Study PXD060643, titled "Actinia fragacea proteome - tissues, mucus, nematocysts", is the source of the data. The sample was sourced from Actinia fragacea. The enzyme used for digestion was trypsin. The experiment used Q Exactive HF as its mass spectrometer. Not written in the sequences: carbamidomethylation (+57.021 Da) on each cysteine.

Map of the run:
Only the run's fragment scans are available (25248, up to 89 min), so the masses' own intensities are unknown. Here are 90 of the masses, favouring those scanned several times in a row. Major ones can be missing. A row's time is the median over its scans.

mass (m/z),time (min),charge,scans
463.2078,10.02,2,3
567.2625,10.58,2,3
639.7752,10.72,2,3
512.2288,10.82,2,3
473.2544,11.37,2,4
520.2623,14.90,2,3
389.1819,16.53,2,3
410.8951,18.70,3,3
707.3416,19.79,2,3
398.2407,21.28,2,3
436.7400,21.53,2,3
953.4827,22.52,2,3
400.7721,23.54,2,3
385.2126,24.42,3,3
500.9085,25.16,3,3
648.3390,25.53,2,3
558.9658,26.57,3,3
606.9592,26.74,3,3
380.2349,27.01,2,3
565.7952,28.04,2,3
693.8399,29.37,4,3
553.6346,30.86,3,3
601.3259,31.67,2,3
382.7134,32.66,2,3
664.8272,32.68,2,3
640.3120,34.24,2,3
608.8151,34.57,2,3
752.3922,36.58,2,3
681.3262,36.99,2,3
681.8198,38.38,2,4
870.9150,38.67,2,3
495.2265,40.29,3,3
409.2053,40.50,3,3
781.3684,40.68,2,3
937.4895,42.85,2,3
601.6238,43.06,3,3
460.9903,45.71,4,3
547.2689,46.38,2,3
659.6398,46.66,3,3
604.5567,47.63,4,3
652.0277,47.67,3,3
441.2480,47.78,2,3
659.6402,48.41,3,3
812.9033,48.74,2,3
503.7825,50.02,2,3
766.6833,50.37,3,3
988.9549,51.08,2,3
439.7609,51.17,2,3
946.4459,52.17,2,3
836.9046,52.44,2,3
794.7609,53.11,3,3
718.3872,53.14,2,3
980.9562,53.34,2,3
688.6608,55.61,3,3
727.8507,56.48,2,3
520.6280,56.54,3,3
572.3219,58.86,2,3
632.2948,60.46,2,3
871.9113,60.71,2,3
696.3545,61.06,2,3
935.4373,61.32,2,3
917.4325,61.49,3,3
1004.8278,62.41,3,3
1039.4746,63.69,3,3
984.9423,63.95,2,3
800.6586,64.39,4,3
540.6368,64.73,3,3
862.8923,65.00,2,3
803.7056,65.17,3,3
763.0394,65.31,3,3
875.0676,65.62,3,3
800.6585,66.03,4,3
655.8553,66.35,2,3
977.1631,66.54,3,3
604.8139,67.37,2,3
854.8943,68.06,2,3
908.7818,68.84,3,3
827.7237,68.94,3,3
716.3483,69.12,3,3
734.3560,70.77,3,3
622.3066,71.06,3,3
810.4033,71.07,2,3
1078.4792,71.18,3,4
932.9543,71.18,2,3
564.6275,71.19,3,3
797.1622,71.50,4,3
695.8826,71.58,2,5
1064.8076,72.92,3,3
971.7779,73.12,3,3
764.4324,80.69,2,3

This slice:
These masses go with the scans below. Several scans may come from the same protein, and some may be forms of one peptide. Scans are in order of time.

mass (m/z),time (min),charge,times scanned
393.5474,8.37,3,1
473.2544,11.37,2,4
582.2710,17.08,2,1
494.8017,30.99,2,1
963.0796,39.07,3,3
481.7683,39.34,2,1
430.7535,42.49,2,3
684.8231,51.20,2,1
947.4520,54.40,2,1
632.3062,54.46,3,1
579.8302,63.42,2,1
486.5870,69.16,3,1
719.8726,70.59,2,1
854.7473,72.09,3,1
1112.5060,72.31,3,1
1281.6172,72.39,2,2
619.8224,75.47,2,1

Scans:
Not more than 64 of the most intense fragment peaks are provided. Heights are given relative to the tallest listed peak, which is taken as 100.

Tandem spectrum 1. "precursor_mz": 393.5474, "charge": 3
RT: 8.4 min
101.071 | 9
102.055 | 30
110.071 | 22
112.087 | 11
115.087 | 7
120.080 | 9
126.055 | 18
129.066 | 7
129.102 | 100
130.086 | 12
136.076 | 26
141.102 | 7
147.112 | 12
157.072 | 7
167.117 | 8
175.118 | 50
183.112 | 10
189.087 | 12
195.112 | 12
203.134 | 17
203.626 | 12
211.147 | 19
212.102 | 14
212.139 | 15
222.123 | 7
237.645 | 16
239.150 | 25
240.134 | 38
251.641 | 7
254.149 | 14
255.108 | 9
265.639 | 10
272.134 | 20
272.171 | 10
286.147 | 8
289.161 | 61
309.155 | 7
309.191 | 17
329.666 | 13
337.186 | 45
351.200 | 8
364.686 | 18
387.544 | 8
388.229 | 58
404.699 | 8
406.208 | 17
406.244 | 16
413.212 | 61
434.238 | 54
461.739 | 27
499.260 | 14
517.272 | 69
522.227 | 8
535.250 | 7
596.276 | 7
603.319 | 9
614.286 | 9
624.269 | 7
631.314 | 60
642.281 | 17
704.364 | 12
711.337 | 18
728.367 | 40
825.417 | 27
Suggested sequence: QKPPPNEVNR
Confidence: 0.99
From: Formin-like protein 5 isoform X1 (LOC116293470, A0A6P8HNY8, Actinia tenebrosa)
Peak identities: [(517.272, "y4"), (413.212, "y7²⁺"), (289.161, "y2"), (631.314, "y5"), (388.229, "y3"), (434.238, "b4-NH3"), (175.118, "y1"), (337.186, "b3-NH3"), (728.367, "y6"), (240.134, "b2-NH3"), (102.055, "immonium E"), (825.417, "y7"), (461.739, "y8²⁺"), (239.150, "b2-H2O"), (272.134, "y2-NH3"), (711.337, "y6-NH3"), (364.686, "y6²⁺"), (406.208, "int. PPPN"), (499.260, "y4-H2O"), (212.102, "int. PN"), (195.112, "int. PP"), (112.087, "immonium R-NH3"), (120.080, "b2-H2O²⁺"), (101.071, "a1"), (614.286, "y5-NH3"), (167.117, "int. PP-CO"), (404.699, "y7-NH3²⁺"), (387.544, "prec-H2O³⁺"), (309.155, "int. PPN"), (535.250, "int. PPPNE")]

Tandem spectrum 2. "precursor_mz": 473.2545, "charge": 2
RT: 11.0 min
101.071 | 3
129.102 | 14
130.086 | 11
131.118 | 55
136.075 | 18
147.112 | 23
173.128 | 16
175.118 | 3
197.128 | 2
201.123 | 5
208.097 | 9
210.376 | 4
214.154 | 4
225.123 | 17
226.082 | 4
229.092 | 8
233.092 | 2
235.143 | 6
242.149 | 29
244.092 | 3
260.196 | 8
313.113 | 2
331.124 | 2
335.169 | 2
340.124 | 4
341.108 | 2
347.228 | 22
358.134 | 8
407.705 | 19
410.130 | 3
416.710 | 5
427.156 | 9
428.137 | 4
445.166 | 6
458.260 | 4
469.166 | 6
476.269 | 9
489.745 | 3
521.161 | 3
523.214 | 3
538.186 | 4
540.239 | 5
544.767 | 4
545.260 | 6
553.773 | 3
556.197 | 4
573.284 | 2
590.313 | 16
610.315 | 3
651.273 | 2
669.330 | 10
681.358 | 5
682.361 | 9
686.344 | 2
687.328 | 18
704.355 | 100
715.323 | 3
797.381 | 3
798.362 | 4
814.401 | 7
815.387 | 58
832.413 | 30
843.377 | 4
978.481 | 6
Suggested sequence: LQNNESLK
Confidence: 0.99
From: CSC1-like protein ERD4 (LOC116293718, A0A6P8HWT3, Actinia tenebrosa)
Peak identities: [(704.355, "y6"), (815.387, "y7-NH3"), (832.413, "y7"), (242.149, "b2"), (147.112, "y1"), (347.228, "y3"), (407.705, "y7-H2O²⁺"), (687.328, "y6-NH3"), (225.123, "b2-NH3"), (173.128, "int. SL-CO"), (590.313, "y5"), (129.102, "y1-H2O"), (130.086, "y1-NH3"), (476.269, "y4"), (358.134, "int. NNE"), (260.196, "y2"), (229.092, "int. NN"), (814.401, "y7-H2O"), (445.166, "int. NNES"), (416.710, "y7²⁺"), (201.123, "int. SL"), (340.124, "int. NNE-H2O"), (214.154, "a2"), (226.082, "int. NE-H2O"), (458.260, "y4-H2O"), (101.071, "immonium Q"), (244.092, "int. NE"), (686.344, "y6-H2O"), (331.124, "int. NES"), (313.113, "int. NES-H2O"), (573.284, "y5-NH3")]

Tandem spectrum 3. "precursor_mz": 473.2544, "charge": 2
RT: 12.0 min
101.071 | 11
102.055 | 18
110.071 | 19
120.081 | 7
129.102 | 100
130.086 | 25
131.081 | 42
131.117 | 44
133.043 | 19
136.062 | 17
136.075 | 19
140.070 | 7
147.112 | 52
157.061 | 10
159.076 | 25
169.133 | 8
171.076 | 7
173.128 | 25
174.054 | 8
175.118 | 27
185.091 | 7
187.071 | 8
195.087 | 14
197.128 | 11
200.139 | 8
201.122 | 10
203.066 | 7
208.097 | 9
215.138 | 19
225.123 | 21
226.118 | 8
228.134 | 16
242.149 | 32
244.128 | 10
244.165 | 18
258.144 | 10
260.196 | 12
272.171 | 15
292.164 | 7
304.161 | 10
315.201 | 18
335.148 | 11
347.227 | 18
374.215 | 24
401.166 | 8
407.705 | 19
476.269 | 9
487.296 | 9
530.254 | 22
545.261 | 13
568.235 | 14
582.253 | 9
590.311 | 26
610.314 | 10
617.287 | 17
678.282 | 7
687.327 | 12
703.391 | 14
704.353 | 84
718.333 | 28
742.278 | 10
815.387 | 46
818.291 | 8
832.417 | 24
The same precursor as scan 2. The peaks in common include scan 2's b2, y1, y2, y3, y4, y5, y6 and y7.
Suggested sequence: LQNNESLK
Confidence: 0.99
From: CSC1-like protein ERD4 (LOC116293718, A0A6P8HWT3, Actinia tenebrosa)
Peak identities: [(129.102, "y1-H2O"), (704.353, "y6"), (147.112, "y1"), (815.387, "y7-NH3"), (242.149, "b2"), (590.311, "y5"), (130.086, "y1-NH3"), (832.417, "y7"), (225.123, "b2-NH3"), (407.705, "y7-H2O²⁺"), (102.055, "immonium E"), (347.227, "y3"), (260.196, "y2"), (687.327, "y6-NH3"), (101.071, "immonium Q"), (582.253, "b5-NH3"), (476.269, "y4")]

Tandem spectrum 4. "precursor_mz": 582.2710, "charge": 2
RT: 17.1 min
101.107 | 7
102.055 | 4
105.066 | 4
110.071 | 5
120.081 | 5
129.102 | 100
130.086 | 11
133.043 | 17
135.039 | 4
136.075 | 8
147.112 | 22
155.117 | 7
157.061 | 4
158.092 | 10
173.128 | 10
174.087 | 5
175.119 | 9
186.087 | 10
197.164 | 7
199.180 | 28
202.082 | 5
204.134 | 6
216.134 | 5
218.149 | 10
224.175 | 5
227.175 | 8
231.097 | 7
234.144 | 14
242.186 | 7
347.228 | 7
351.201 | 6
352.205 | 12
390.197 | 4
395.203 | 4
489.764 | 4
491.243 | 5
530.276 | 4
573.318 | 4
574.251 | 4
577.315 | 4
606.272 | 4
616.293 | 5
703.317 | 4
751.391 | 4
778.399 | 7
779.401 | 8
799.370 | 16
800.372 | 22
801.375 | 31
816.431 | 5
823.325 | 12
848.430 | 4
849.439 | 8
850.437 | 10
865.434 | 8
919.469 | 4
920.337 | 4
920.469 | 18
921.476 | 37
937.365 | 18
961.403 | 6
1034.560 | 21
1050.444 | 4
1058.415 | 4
Suggested sequence: LLNGCDTGDAK
Confidence: 0.99
From: ADP-ribose glycohydrolase MACROD2-like isoform X1 (LOC116287547, A0A6P8HC55, Actinia tenebrosa)
Peak identities: [(129.102, "y1-H2O"), (199.180, "a2"), (147.112, "y1"), (937.365, "y9"), (133.043, "immonium C(cam)"), (823.325, "y8"), (130.086, "y1-NH3"), (218.149, "y2"), (227.175, "b2"), (101.107, "immonium K"), (491.243, "y5"), (606.272, "y6"), (390.197, "y4"), (920.337, "y9-NH3"), (1050.444, "y10")]

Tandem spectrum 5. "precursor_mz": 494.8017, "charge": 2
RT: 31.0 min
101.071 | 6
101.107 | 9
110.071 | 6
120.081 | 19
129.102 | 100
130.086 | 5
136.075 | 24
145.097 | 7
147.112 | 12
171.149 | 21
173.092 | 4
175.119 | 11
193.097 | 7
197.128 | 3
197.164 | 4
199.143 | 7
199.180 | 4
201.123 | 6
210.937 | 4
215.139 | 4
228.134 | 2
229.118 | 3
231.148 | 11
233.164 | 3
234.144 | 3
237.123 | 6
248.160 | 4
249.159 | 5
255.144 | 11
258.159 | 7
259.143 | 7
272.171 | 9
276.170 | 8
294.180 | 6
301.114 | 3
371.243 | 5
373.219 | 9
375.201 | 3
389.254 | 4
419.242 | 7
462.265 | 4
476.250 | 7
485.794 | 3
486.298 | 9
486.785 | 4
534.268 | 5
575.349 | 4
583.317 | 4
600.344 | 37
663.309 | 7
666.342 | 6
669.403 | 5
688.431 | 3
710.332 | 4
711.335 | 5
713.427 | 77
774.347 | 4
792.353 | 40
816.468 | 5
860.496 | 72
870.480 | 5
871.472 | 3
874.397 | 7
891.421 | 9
Suggested sequence: KFLNLTPR
Confidence: 0.99
From: CSC1-like protein ERD4 (LOC116293718, A0A6P8HWT3, Actinia tenebrosa)
Peak identities: [(713.427, "y6"), (860.496, "y7"), (600.344, "y5"), (120.081, "immonium F"), (255.144, "y2-NH3"), (175.119, "y1"), (101.107, "a1"), (486.298, "y4"), (272.171, "y2"), (373.219, "y3"), (276.170, "b2"), (258.159, "b2-H2O"), (259.143, "b2-NH3"), (371.243, "b3-H2O"), (389.254, "b3"), (215.139, "int. LT"), (583.317, "y5-NH3"), (375.201, "int. FLN"), (197.128, "int. LT-H2O"), (485.794, "prec-H2O²⁺"), (228.134, "int. LN")]

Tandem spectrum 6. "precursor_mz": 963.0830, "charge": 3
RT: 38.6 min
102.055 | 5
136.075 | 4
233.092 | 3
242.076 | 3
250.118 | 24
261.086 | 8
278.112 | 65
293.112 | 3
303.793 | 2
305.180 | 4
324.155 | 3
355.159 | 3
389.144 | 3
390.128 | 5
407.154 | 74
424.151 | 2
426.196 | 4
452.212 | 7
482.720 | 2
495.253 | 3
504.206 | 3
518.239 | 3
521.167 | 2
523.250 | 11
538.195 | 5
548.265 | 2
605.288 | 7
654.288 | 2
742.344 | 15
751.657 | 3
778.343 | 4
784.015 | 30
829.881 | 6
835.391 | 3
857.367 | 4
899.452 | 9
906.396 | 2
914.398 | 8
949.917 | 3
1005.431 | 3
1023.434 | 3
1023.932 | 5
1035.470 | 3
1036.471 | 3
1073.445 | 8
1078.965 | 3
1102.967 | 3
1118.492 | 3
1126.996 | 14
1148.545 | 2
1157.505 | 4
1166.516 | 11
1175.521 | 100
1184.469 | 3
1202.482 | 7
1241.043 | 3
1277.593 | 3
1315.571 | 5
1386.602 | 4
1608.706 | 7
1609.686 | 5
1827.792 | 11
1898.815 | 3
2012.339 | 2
Suggested sequence: NYEMPPEQAPTNEALESEDHGNEGTK
Confidence: 0.99
From: CSC1-like protein ERD4 (LOC116293718, A0A6P8HWT3, Actinia tenebrosa)
Peak identities: [(1175.521, "y22²⁺"), (407.154, "b3"), (278.112, "b2"), (250.118, "a2"), (742.344, "y7"), (1126.996, "y21²⁺"), (1166.516, "y22-H2O²⁺"), (1827.792, "y17"), (523.250, "int. PPEQA"), (1073.445, "y10"), (914.398, "y17²⁺"), (261.086, "b2-NH3"), (605.288, "y6"), (452.212, "int. PPEQ"), (1202.482, "y11"), (538.195, "b4"), (390.128, "b3-NH3"), (1315.571, "y12"), (102.055, "immonium E"), (136.075, "immonium Y"), (305.180, "y3"), (1386.602, "y13"), (857.367, "y8"), (426.196, "int. PEQA"), (1241.043, "y23²⁺"), (293.112, "int. YE"), (949.917, "y18²⁺"), (389.144, "b3-H2O"), (1005.431, "y19-NH3²⁺"), (1898.815, "y18"), (1184.469, "y11-H2O"), (324.155, "int. PPE"), (355.159, "int. PEQ"), (548.265, "y5"), (521.167, "b4-NH3"), (424.151, "int. YEM")]

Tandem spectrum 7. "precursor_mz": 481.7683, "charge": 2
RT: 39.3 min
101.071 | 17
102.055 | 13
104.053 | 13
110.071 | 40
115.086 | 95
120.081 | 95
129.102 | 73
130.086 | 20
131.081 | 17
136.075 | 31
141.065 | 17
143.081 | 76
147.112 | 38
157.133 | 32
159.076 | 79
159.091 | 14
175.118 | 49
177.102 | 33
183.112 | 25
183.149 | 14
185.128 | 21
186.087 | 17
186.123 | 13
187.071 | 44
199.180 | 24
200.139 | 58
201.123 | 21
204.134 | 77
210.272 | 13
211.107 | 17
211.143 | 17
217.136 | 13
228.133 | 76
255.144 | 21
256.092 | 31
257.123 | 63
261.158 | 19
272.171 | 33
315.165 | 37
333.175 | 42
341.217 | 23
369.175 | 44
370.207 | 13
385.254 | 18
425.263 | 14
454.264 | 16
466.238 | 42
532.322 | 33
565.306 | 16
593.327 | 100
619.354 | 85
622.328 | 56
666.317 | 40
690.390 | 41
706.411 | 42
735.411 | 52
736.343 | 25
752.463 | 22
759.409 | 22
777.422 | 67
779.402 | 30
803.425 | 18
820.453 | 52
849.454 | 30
Suggested sequence: AANLLFEGK
Confidence: 0.99
From: Apoptosis-inducing factor 3-like isoform X1 (LOC116307225, A0A6P8J092, Actinia tenebrosa)
Peak identities: [(593.327, "y5"), (115.086, "a2"), (120.081, "immonium F"), (204.134, "y2"), (143.081, "b2"), (129.102, "y1-H2O"), (257.123, "b3"), (820.453, "y7"), (333.175, "y3"), (706.411, "y6"), (147.112, "y1"), (315.165, "y3-H2O"), (130.086, "y1-NH3"), (803.425, "y7-NH3"), (370.207, "b4"), (186.123, "y2-H2O"), (102.055, "immonium E")]
Probable second peptide in the scan: INLGVGAYR [z=2] - y1 175.118, b2 228.133, b3 341.217, y4 466.238, y5 565.306, y6 622.328, y7 735.411, y8 849.454

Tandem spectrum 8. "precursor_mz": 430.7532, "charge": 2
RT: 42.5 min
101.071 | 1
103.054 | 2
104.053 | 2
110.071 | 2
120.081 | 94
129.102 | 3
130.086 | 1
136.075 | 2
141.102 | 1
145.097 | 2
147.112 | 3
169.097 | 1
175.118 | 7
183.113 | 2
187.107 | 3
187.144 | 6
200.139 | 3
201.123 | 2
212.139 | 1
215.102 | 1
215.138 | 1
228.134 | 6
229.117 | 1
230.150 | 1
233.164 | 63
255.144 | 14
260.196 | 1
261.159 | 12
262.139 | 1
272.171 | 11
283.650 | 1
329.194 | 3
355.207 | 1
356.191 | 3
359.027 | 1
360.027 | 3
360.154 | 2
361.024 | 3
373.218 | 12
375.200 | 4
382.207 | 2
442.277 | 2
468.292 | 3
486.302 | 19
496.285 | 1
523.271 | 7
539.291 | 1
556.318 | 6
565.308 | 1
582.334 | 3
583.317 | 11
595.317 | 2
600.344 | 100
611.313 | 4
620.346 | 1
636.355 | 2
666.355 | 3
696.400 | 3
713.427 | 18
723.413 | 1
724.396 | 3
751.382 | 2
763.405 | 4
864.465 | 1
Compared with scan 5, this peptide measures about 128.10 Da lighter. The peaks in common include scan 5's y1, y2, y3, y4, y5 and y6. Shifted by that mass: that scan's b3 to 261.159 (b2 here).
Suggested sequence: FLNLTPR
Confidence: 0.99
From: CSC1-like protein ERD4 (LOC116293718, A0A6P8HWT3, Actinia tenebrosa)
Peak identities: [(600.344, "y5"), (120.081, "immonium F"), (233.164, "a2"), (486.302, "y4"), (713.427, "y6"), (255.144, "y2-NH3"), (261.159, "b2"), (373.218, "y3"), (583.317, "y5-NH3"), (272.171, "y2"), (175.118, "y1"), (187.144, "int. LT-CO"), (228.134, "int. LN"), (375.200, "b3"), (696.400, "y6-NH3"), (356.191, "y3-NH3"), (200.139, "int. LN-CO"), (468.292, "y4-H2O"), (582.334, "y5-H2O"), (215.138, "int. LT"), (355.207, "y3-H2O")]

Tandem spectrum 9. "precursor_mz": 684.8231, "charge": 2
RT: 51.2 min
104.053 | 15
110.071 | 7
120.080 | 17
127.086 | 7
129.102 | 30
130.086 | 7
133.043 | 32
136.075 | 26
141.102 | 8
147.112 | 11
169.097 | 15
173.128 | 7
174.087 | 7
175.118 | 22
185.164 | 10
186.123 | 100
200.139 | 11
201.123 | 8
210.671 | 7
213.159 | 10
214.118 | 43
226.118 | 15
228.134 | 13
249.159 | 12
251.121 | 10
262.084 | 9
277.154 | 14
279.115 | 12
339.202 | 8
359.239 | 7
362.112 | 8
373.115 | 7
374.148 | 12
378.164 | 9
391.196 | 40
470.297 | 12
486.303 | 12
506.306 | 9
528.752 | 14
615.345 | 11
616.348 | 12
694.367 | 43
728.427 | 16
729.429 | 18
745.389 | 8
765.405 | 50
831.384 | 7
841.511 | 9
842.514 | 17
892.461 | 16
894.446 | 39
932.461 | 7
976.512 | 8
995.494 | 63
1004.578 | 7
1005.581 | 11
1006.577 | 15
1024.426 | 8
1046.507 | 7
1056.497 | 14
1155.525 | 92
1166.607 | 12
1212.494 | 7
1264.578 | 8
Suggested sequence: NVCTEAGMFAIR
Confidence: 0.99
From: 26S proteasome regulatory subunit 10B (LOC116301653, A0A6P8IIH2, Actinia tenebrosa)
Peak identities: [(186.123, "a2"), (1155.525, "y10"), (995.494, "y9"), (765.405, "y7"), (694.367, "y6"), (214.118, "b2"), (894.446, "y8"), (133.043, "immonium C(cam)"), (175.118, "y1"), (120.080, "immonium F"), (104.053, "immonium M"), (374.148, "b3"), (279.115, "int. MF"), (251.121, "int. MF-CO"), (506.306, "y4"), (262.084, "int. CT"), (359.239, "y3")]

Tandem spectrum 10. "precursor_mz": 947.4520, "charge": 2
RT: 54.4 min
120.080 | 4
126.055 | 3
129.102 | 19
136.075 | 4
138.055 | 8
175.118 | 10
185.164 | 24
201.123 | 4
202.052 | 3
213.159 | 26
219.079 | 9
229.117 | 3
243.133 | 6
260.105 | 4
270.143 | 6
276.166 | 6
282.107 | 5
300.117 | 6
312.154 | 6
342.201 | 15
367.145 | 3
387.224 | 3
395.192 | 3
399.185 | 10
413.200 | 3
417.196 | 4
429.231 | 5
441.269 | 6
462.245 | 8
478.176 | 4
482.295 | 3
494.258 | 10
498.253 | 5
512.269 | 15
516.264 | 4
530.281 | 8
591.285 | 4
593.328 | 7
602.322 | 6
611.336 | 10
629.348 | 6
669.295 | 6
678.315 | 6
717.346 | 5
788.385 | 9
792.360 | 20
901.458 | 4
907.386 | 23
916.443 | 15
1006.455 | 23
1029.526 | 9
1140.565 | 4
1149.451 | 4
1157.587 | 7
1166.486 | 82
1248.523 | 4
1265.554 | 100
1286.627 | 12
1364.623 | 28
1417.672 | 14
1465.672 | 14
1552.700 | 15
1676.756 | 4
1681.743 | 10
Suggested sequence: VLESTVVCVDNSEWTR
Confidence: 0.99
From: 26S proteasome non-ATPase regulatory subunit 4 (LOC116298670, A0A6P8I3C8, Actinia tenebrosa)
Peak identities: [(1265.554, "y10"), (1166.486, "y9"), (1364.623, "y11"), (213.159, "b2"), (185.164, "a2"), (907.386, "y7"), (1006.455, "y8"), (792.360, "y6"), (512.269, "b5-H2O"), (342.201, "b3"), (1552.700, "y13"), (1465.672, "y12"), (175.118, "y1"), (611.336, "b6-H2O"), (1681.743, "y14"), (462.245, "y3"), (530.281, "b5"), (276.166, "y2"), (629.348, "b6"), (243.133, "int. LE"), (678.315, "y5"), (429.231, "b4"), (260.105, "int. VC"), (1149.451, "y9-NH3"), (1248.523, "y10-NH3"), (591.285, "y4"), (417.196, "int. ESTV"), (201.123, "int. TV"), (387.224, "int. STVV")]

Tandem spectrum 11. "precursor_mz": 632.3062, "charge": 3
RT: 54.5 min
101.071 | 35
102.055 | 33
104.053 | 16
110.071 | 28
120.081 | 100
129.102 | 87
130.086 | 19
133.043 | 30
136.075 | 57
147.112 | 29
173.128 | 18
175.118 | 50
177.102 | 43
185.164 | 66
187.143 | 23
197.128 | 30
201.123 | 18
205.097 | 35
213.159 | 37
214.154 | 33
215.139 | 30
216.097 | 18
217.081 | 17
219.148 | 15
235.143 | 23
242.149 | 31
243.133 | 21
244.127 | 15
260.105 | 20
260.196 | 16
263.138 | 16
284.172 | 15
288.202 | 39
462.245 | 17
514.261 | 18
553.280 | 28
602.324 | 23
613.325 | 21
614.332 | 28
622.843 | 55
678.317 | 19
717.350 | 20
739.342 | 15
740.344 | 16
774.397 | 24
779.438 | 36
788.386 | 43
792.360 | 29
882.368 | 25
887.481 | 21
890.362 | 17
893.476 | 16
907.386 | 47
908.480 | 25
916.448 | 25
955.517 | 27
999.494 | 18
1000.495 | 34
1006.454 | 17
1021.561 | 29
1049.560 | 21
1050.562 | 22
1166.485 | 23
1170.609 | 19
Suggested sequence: VLESTVVCVDNSEWTR selected as M+1
Confidence: 0.99
From: 26S proteasome non-ATPase regulatory subunit 4 (LOC116298670, A0A6P8I3C8, Actinia tenebrosa)
Peak identities: [(185.164, "a2"), (175.118, "y1"), (907.386, "y7"), (213.159, "b2"), (102.055, "immonium E"), (133.043, "immonium C(cam)"), (792.360, "y6"), (1166.485, "y9"), (678.317, "y5"), (462.245, "y3"), (1006.454, "y8"), (890.362, "y7-NH3")]

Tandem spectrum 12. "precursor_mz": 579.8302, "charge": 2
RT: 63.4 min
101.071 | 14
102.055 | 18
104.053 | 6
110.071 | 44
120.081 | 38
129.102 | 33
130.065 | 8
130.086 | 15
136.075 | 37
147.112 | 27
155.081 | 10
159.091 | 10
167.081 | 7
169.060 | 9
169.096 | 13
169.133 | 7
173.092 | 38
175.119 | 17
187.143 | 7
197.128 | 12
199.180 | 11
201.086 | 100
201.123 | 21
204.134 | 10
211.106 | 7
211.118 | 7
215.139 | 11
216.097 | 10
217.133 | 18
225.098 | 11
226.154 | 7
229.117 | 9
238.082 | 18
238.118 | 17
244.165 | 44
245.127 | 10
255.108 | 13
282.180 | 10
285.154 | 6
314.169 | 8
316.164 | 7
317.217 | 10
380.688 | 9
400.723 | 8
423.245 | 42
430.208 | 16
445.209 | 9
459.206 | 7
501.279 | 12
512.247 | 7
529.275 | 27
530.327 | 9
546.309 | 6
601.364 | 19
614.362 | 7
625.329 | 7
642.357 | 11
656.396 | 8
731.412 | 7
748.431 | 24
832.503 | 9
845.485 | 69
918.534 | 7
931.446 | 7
Suggested sequence: AEIPFANVLGK
Confidence: 0.99
From: Apoptosis-inducing factor 3-like isoform X1 (LOC116307225, A0A6P8J092, Actinia tenebrosa)
Peak identities: [(201.086, "b2"), (845.485, "y8"), (423.245, "y8²⁺"), (120.081, "immonium F"), (173.092, "a2"), (129.102, "y1-H2O"), (529.275, "int. PFANV"), (147.112, "y1"), (748.431, "y7"), (601.364, "y6"), (102.055, "immonium E"), (430.208, "int. PFAN"), (130.086, "y1-NH3"), (642.357, "int. PFANVL"), (204.134, "y2"), (317.217, "y3"), (530.327, "y5"), (314.169, "b3"), (316.164, "int. PFA"), (731.412, "y7-NH3"), (285.154, "int. ANV")]

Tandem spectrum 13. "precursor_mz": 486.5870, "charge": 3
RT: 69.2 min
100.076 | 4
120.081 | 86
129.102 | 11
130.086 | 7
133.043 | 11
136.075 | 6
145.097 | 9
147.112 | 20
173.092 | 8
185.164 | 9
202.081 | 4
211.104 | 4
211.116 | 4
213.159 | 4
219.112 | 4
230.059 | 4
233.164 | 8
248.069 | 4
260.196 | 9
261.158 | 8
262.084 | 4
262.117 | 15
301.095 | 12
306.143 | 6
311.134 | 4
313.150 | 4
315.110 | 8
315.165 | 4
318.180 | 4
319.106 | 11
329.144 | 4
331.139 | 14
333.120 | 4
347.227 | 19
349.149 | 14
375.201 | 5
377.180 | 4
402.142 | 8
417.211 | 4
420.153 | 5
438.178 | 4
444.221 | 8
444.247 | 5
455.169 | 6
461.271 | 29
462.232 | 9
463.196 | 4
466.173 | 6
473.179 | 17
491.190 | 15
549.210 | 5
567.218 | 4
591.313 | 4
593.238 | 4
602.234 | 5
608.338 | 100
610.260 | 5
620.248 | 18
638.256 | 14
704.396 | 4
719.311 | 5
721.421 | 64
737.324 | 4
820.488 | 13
Suggested sequence: ATCSAFVIFNSLK
Confidence: 0.99
From: CSC1-like protein ERD4 (LOC116293718, A0A6P8HWT3, Actinia tenebrosa)
Peak identities: [(608.338, "y5"), (120.081, "immonium F"), (721.421, "y6"), (461.271, "y4"), (147.112, "y1"), (347.227, "y3"), (620.248, "b6-H2O"), (473.179, "b5-H2O"), (262.117, "int. FN"), (491.190, "b5"), (638.256, "b6"), (349.149, "int. FNS"), (331.139, "int. FNS-H2O"), (820.488, "y7"), (301.095, "int. CSA-H2O"), (129.102, "y1-H2O"), (319.106, "int. CSA"), (133.043, "immonium C(cam)"), (185.164, "int. VI-CO"), (462.232, "int. IFNS"), (260.196, "y2"), (145.097, "a2"), (233.164, "int. IF-CO"), (261.158, "int. IF"), (173.092, "b2"), (315.110, "b3-H2O"), (402.142, "b4-H2O"), (130.086, "y1-NH3"), (306.143, "int. SAF"), (466.173, "int. CSAF"), (444.247, "y4-NH3"), (375.201, "int. IFN"), (420.153, "b4"), (719.311, "b7-H2O"), (610.260, "a6"), (202.081, "int. NS"), (248.069, "int. CS"), (333.120, "b3"), (262.084, "int. TC"), (704.396, "y6-NH3"), (219.112, "int. AF"), (213.159, "int. VI"), (315.165, "int. NSL"), (737.324, "b7"), (230.059, "int. CS-H2O"), (318.180, "int. AFV"), (591.313, "y5-NH3"), (463.196, "a5")]

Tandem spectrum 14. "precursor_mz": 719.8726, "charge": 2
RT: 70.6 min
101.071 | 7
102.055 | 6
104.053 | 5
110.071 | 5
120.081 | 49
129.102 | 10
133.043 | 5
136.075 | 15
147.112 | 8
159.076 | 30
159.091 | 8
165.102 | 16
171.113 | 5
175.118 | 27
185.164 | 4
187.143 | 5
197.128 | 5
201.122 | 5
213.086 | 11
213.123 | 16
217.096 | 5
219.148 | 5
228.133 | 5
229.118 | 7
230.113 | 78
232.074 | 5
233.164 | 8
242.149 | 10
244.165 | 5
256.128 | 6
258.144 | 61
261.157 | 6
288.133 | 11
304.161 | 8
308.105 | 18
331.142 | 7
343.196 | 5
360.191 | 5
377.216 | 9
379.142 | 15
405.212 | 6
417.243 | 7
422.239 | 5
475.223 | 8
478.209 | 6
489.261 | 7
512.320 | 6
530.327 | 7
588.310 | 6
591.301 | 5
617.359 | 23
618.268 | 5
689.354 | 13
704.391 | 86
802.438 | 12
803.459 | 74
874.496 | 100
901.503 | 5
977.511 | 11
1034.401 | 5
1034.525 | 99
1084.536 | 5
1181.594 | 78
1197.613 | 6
Suggested sequence: TGVFCAVSSLIER
Confidence: 0.99
From: Receptor-type tyrosine-protein phosphatase delta-like (LOC116287937, A0A6P8H289, Actinia tenebrosa)
Peak identities: [(874.496, "y8"), (1034.525, "y9"), (704.391, "y6"), (1181.594, "y10"), (803.459, "y7"), (258.144, "b3"), (120.081, "immonium F"), (159.076, "b2"), (175.118, "y1"), (617.359, "y5"), (308.105, "int. FC"), (379.142, "int. FCA"), (377.216, "a4"), (304.161, "y2"), (530.327, "y4"), (331.142, "int. CAV"), (417.243, "y3"), (405.212, "b4"), (512.320, "y4-H2O"), (478.209, "int. VFCA"), (102.055, "immonium E"), (133.043, "immonium C(cam)"), (201.122, "int. SL"), (618.268, "b6-H2O"), (232.074, "int. CA"), (591.301, "y10²⁺"), (171.113, "int. AV")]

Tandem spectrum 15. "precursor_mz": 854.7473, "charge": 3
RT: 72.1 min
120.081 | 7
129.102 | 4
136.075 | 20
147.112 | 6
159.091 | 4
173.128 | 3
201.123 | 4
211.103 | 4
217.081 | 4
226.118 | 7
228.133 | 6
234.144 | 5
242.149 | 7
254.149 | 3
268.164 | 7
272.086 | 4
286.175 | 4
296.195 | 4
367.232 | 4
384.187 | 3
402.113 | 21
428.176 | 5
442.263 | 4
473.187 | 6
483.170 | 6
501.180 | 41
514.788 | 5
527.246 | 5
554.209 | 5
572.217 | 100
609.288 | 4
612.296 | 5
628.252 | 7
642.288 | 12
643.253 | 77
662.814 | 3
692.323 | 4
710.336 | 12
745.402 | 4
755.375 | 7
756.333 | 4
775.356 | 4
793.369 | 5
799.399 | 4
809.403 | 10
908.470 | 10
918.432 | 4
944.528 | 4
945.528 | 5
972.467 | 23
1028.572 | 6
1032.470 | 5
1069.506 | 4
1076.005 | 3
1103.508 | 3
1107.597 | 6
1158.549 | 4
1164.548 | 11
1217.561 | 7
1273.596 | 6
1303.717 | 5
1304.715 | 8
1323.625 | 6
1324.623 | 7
Suggested sequence: LSIQPGVDGSDYINANYIGGYMSK
Confidence: 0.90
From: Receptor-type tyrosine-protein phosphatase delta-like (LOC116287937, A0A6P8H289, Actinia tenebrosa)
Peak identities: [(136.075, "immonium Y"), (642.288, "y6"), (755.375, "y7"), (1217.561, "y11"), (147.112, "y1"), (234.144, "y2"), (1032.470, "y9"), (918.432, "y8"), (201.123, "b2"), (129.102, "y1-H2O"), (296.195, "b3-H2O"), (1069.506, "b11"), (609.288, "y11²⁺"), (442.263, "b4"), (173.128, "a2"), (1103.508, "y10")]

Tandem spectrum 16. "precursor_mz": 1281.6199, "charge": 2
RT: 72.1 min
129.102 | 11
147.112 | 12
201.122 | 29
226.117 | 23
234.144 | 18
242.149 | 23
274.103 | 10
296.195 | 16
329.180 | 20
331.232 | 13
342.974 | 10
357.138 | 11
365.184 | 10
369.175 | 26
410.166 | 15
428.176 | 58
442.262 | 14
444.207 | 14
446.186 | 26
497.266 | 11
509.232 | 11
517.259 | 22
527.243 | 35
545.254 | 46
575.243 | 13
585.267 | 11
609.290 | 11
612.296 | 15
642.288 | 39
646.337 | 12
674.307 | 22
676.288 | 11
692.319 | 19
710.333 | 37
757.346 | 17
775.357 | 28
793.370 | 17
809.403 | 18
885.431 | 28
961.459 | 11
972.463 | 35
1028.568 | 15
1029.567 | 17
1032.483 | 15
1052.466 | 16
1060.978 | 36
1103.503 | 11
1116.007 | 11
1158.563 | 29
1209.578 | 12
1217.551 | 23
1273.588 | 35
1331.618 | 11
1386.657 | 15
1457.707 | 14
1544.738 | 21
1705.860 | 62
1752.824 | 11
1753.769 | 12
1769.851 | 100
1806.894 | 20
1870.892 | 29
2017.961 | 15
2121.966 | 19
Same neutral mass as scan 15, at another charge and at about the same time. Shared peaks include that scan's b2, b4, y1, y2, y6, y9, y10 and y11.
Suggested sequence: LSIQPGVDGSDYINANYIGGYMSK
Confidence: 0.90
From: Receptor-type tyrosine-protein phosphatase delta-like (LOC116287937, A0A6P8H289, Actinia tenebrosa)
Peak identities: [(642.288, "y6"), (1060.978, "y20²⁺"), (201.122, "b2"), (369.175, "int. PGVD"), (1217.551, "y11"), (329.180, "int. SIQ"), (234.144, "y2"), (1052.466, "y20-NH3²⁺"), (296.195, "b3-H2O"), (2017.961, "b20-NH3"), (1032.483, "y9"), (442.262, "b4"), (147.112, "y1"), (1103.503, "y10"), (585.267, "y5"), (129.102, "y1-H2O"), (1116.007, "y21-H2O²⁺"), (365.184, "y3")]

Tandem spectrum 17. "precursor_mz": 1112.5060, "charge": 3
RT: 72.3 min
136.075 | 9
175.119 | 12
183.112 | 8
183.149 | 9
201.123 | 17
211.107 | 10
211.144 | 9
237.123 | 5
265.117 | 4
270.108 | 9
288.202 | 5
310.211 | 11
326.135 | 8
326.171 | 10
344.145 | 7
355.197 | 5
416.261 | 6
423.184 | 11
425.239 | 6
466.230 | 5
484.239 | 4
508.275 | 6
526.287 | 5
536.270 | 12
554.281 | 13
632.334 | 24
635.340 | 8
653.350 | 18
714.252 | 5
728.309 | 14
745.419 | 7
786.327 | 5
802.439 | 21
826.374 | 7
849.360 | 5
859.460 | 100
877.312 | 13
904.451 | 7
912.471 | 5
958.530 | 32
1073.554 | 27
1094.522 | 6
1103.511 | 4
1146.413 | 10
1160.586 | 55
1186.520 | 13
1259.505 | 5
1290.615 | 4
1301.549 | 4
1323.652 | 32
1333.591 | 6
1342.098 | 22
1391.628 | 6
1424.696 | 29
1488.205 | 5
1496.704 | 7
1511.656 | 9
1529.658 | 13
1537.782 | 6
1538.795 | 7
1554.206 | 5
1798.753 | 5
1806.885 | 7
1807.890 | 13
Suggested sequence: EVDPLVYNMSHEDPGDITYSDVGGLSEQIR
Confidence: 0.90
From: 26S proteasome regulatory subunit 10B (LOC116301653, A0A6P8IIH2, Actinia tenebrosa)
Peak identities: [(859.460, "y8"), (1160.586, "y11"), (1323.652, "y12"), (958.530, "y9"), (1424.696, "y13"), (1073.554, "y10"), (632.334, "y5"), (1342.098, "y24²⁺"), (802.439, "y7"), (653.350, "b6"), (201.123, "a2"), (554.281, "b5"), (1529.658, "b13"), (1807.890, "y17+i"), (175.119, "y1"), (536.270, "b5-H2O"), (310.211, "int. PLV"), (423.184, "b4-H2O"), (326.171, "int. DPL"), (211.107, "b2-H2O"), (270.108, "int. DPG"), (211.144, "int. PL"), (136.075, "immonium Y"), (1511.656, "b13-H2O"), (183.149, "int. PL-CO"), (635.340, "b6-H2O"), (326.135, "b3-H2O"), (1806.885, "y17"), (1496.704, "y27²⁺"), (745.419, "y6"), (1538.795, "y14+i"), (344.145, "b3"), (1537.782, "y14"), (425.239, "int. VDPL"), (416.261, "y3"), (1333.591, "y24-NH3²⁺"), (1391.628, "y25²⁺"), (1554.206, "y28²⁺"), (288.202, "y2"), (1798.753, "b16"), (526.287, "a5"), (237.123, "int. TY-CO"), (265.117, "int. TY"), (484.239, "int. PGDIT")]

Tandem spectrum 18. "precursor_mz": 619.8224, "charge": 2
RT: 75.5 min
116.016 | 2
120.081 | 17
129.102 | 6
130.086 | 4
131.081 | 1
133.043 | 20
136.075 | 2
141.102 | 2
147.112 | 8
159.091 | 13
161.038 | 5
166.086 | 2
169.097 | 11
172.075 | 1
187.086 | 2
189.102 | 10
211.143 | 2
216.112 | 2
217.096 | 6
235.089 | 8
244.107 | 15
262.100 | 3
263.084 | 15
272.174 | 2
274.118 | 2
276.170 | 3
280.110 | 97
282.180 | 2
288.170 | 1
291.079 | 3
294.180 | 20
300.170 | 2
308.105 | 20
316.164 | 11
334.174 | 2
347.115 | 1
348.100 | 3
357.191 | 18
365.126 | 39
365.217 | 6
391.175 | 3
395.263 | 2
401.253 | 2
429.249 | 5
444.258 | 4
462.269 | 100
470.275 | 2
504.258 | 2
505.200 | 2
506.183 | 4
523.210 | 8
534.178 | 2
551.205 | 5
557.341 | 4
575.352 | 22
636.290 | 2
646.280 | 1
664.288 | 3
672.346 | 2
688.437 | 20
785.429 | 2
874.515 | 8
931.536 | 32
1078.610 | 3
Suggested sequence: CFGWILPAFK
Confidence: 0.99
From: CSC1-like protein ERD4 (LOC116293718, A0A6P8HWT3, Actinia tenebrosa)
Peak identities: [(462.269, "y4"), (280.110, "a2"), (365.126, "b3"), (931.536, "y8"), (575.352, "y5"), (294.180, "y2"), (133.043, "a1"), (308.105, "b2"), (688.437, "y6"), (357.191, "int. GWI"), (120.081, "immonium F"), (244.107, "int. GW"), (159.091, "immonium W"), (316.164, "int. PAF"), (169.097, "int. PA"), (523.210, "a4"), (874.515, "y7"), (147.112, "y1"), (129.102, "y1-H2O"), (365.217, "y3"), (429.249, "y7-NH3²⁺"), (551.205, "b4"), (444.258, "y4-H2O"), (130.086, "y1-NH3"), (391.175, "int. FGW"), (276.170, "y2-H2O"), (1078.610, "y9"), (664.288, "b5"), (272.174, "int. WI-CO"), (282.180, "int. LPA"), (636.290, "a5"), (470.275, "int. GWIL"), (211.143, "int. LP"), (300.170, "int. WI"), (504.258, "int. FGWI"), (216.112, "int. GW-CO"), (141.102, "int. PA-CO"), (395.263, "int. ILPA"), (646.280, "b5-H2O"), (347.115, "b3-H2O")]

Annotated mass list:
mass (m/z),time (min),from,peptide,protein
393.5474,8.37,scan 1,QKPPPNEVNR,Formin-like protein 5 isoform X1 (A0A6P8HNY8)
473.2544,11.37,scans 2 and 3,LQNNESLK,CSC1-like protein ERD4 (A0A6P8HWT3)
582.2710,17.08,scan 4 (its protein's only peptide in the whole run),LLNGCDTGDAK,ADP-ribose glycohydrolase MACROD2-like isoform X1 (A0A6P8HC55) (rests on one peptide)
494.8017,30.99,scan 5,KFLNLTPR,CSC1-like protein ERD4 (A0A6P8HWT3)
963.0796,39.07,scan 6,NYEMPPEQAPTNEALESEDHGNEGTK,CSC1-like protein ERD4 (A0A6P8HWT3)
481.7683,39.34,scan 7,AANLLFEGK,Apoptosis-inducing factor 3-like isoform X1 (A0A6P8J092)
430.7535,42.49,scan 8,FLNLTPR,CSC1-like protein ERD4 (A0A6P8HWT3)
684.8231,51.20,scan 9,NVCTEAGMFAIR,26S proteasome regulatory subunit 10B (A0A6P8IIH2)
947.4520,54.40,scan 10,VLESTVVCVDNSEWTR,26S proteasome non-ATPase regulatory subunit 4 (A0A6P8I3C8)
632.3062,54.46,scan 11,VLESTVVCVDNSEWTR selected as M+1,26S proteasome non-ATPase regulatory subunit 4 (A0A6P8I3C8)
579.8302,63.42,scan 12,AEIPFANVLGK,Apoptosis-inducing factor 3-like isoform X1 (A0A6P8J092)
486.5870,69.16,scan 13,ATCSAFVIFNSLK,CSC1-like protein ERD4 (A0A6P8HWT3)
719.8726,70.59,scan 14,TGVFCAVSSLIER,Receptor-type tyrosine-protein phosphatase delta-like (A0A6P8H289)
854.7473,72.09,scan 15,LSIQPGVDGSDYINANYIGGYMSK,Receptor-type tyrosine-protein phosphatase delta-like (A0A6P8H289)
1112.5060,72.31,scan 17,EVDPLVYNMSHEDPGDITYSDVGGLSEQIR,26S proteasome regulatory subunit 10B (A0A6P8IIH2)
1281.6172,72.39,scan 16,LSIQPGVDGSDYINANYIGGYMSK,Receptor-type tyrosine-protein phosphatase delta-like (A0A6P8H289)
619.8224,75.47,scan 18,CFGWILPAFK,CSC1-like protein ERD4 (A0A6P8HWT3)

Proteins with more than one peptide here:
- Scans 2, 3, 5, 6, 8, 13 and 18: 6 peptides of CSC1-like protein ERD4 (LOC116293718, A0A6P8HWT3, Actinia tenebrosa). These scans cover residues 72-81, 201-208, 298-310, 525-532 and 686-711 of its 729 residues.
- Scans 7 and 12: 2 peptides of Apoptosis-inducing factor 3-like isoform X1 (LOC116307225, A0A6P8J092, Actinia tenebrosa). These scans cover residues 364-374 and 569-577 of its 593 residues.
- Scans 9 and 17: 2 peptides of 26S proteasome regulatory subunit 10B (LOC116301653, A0A6P8IIH2, Actinia tenebrosa). These scans cover residues 116-145 and 347-358 of its 391 residues.
- Scans 14, 15 and 16: 2 peptides of Receptor-type tyrosine-protein phosphatase delta-like (LOC116287937, A0A6P8H289, Actinia tenebrosa). These scans cover residues 778-801 and 940-952 of its 1003 residues.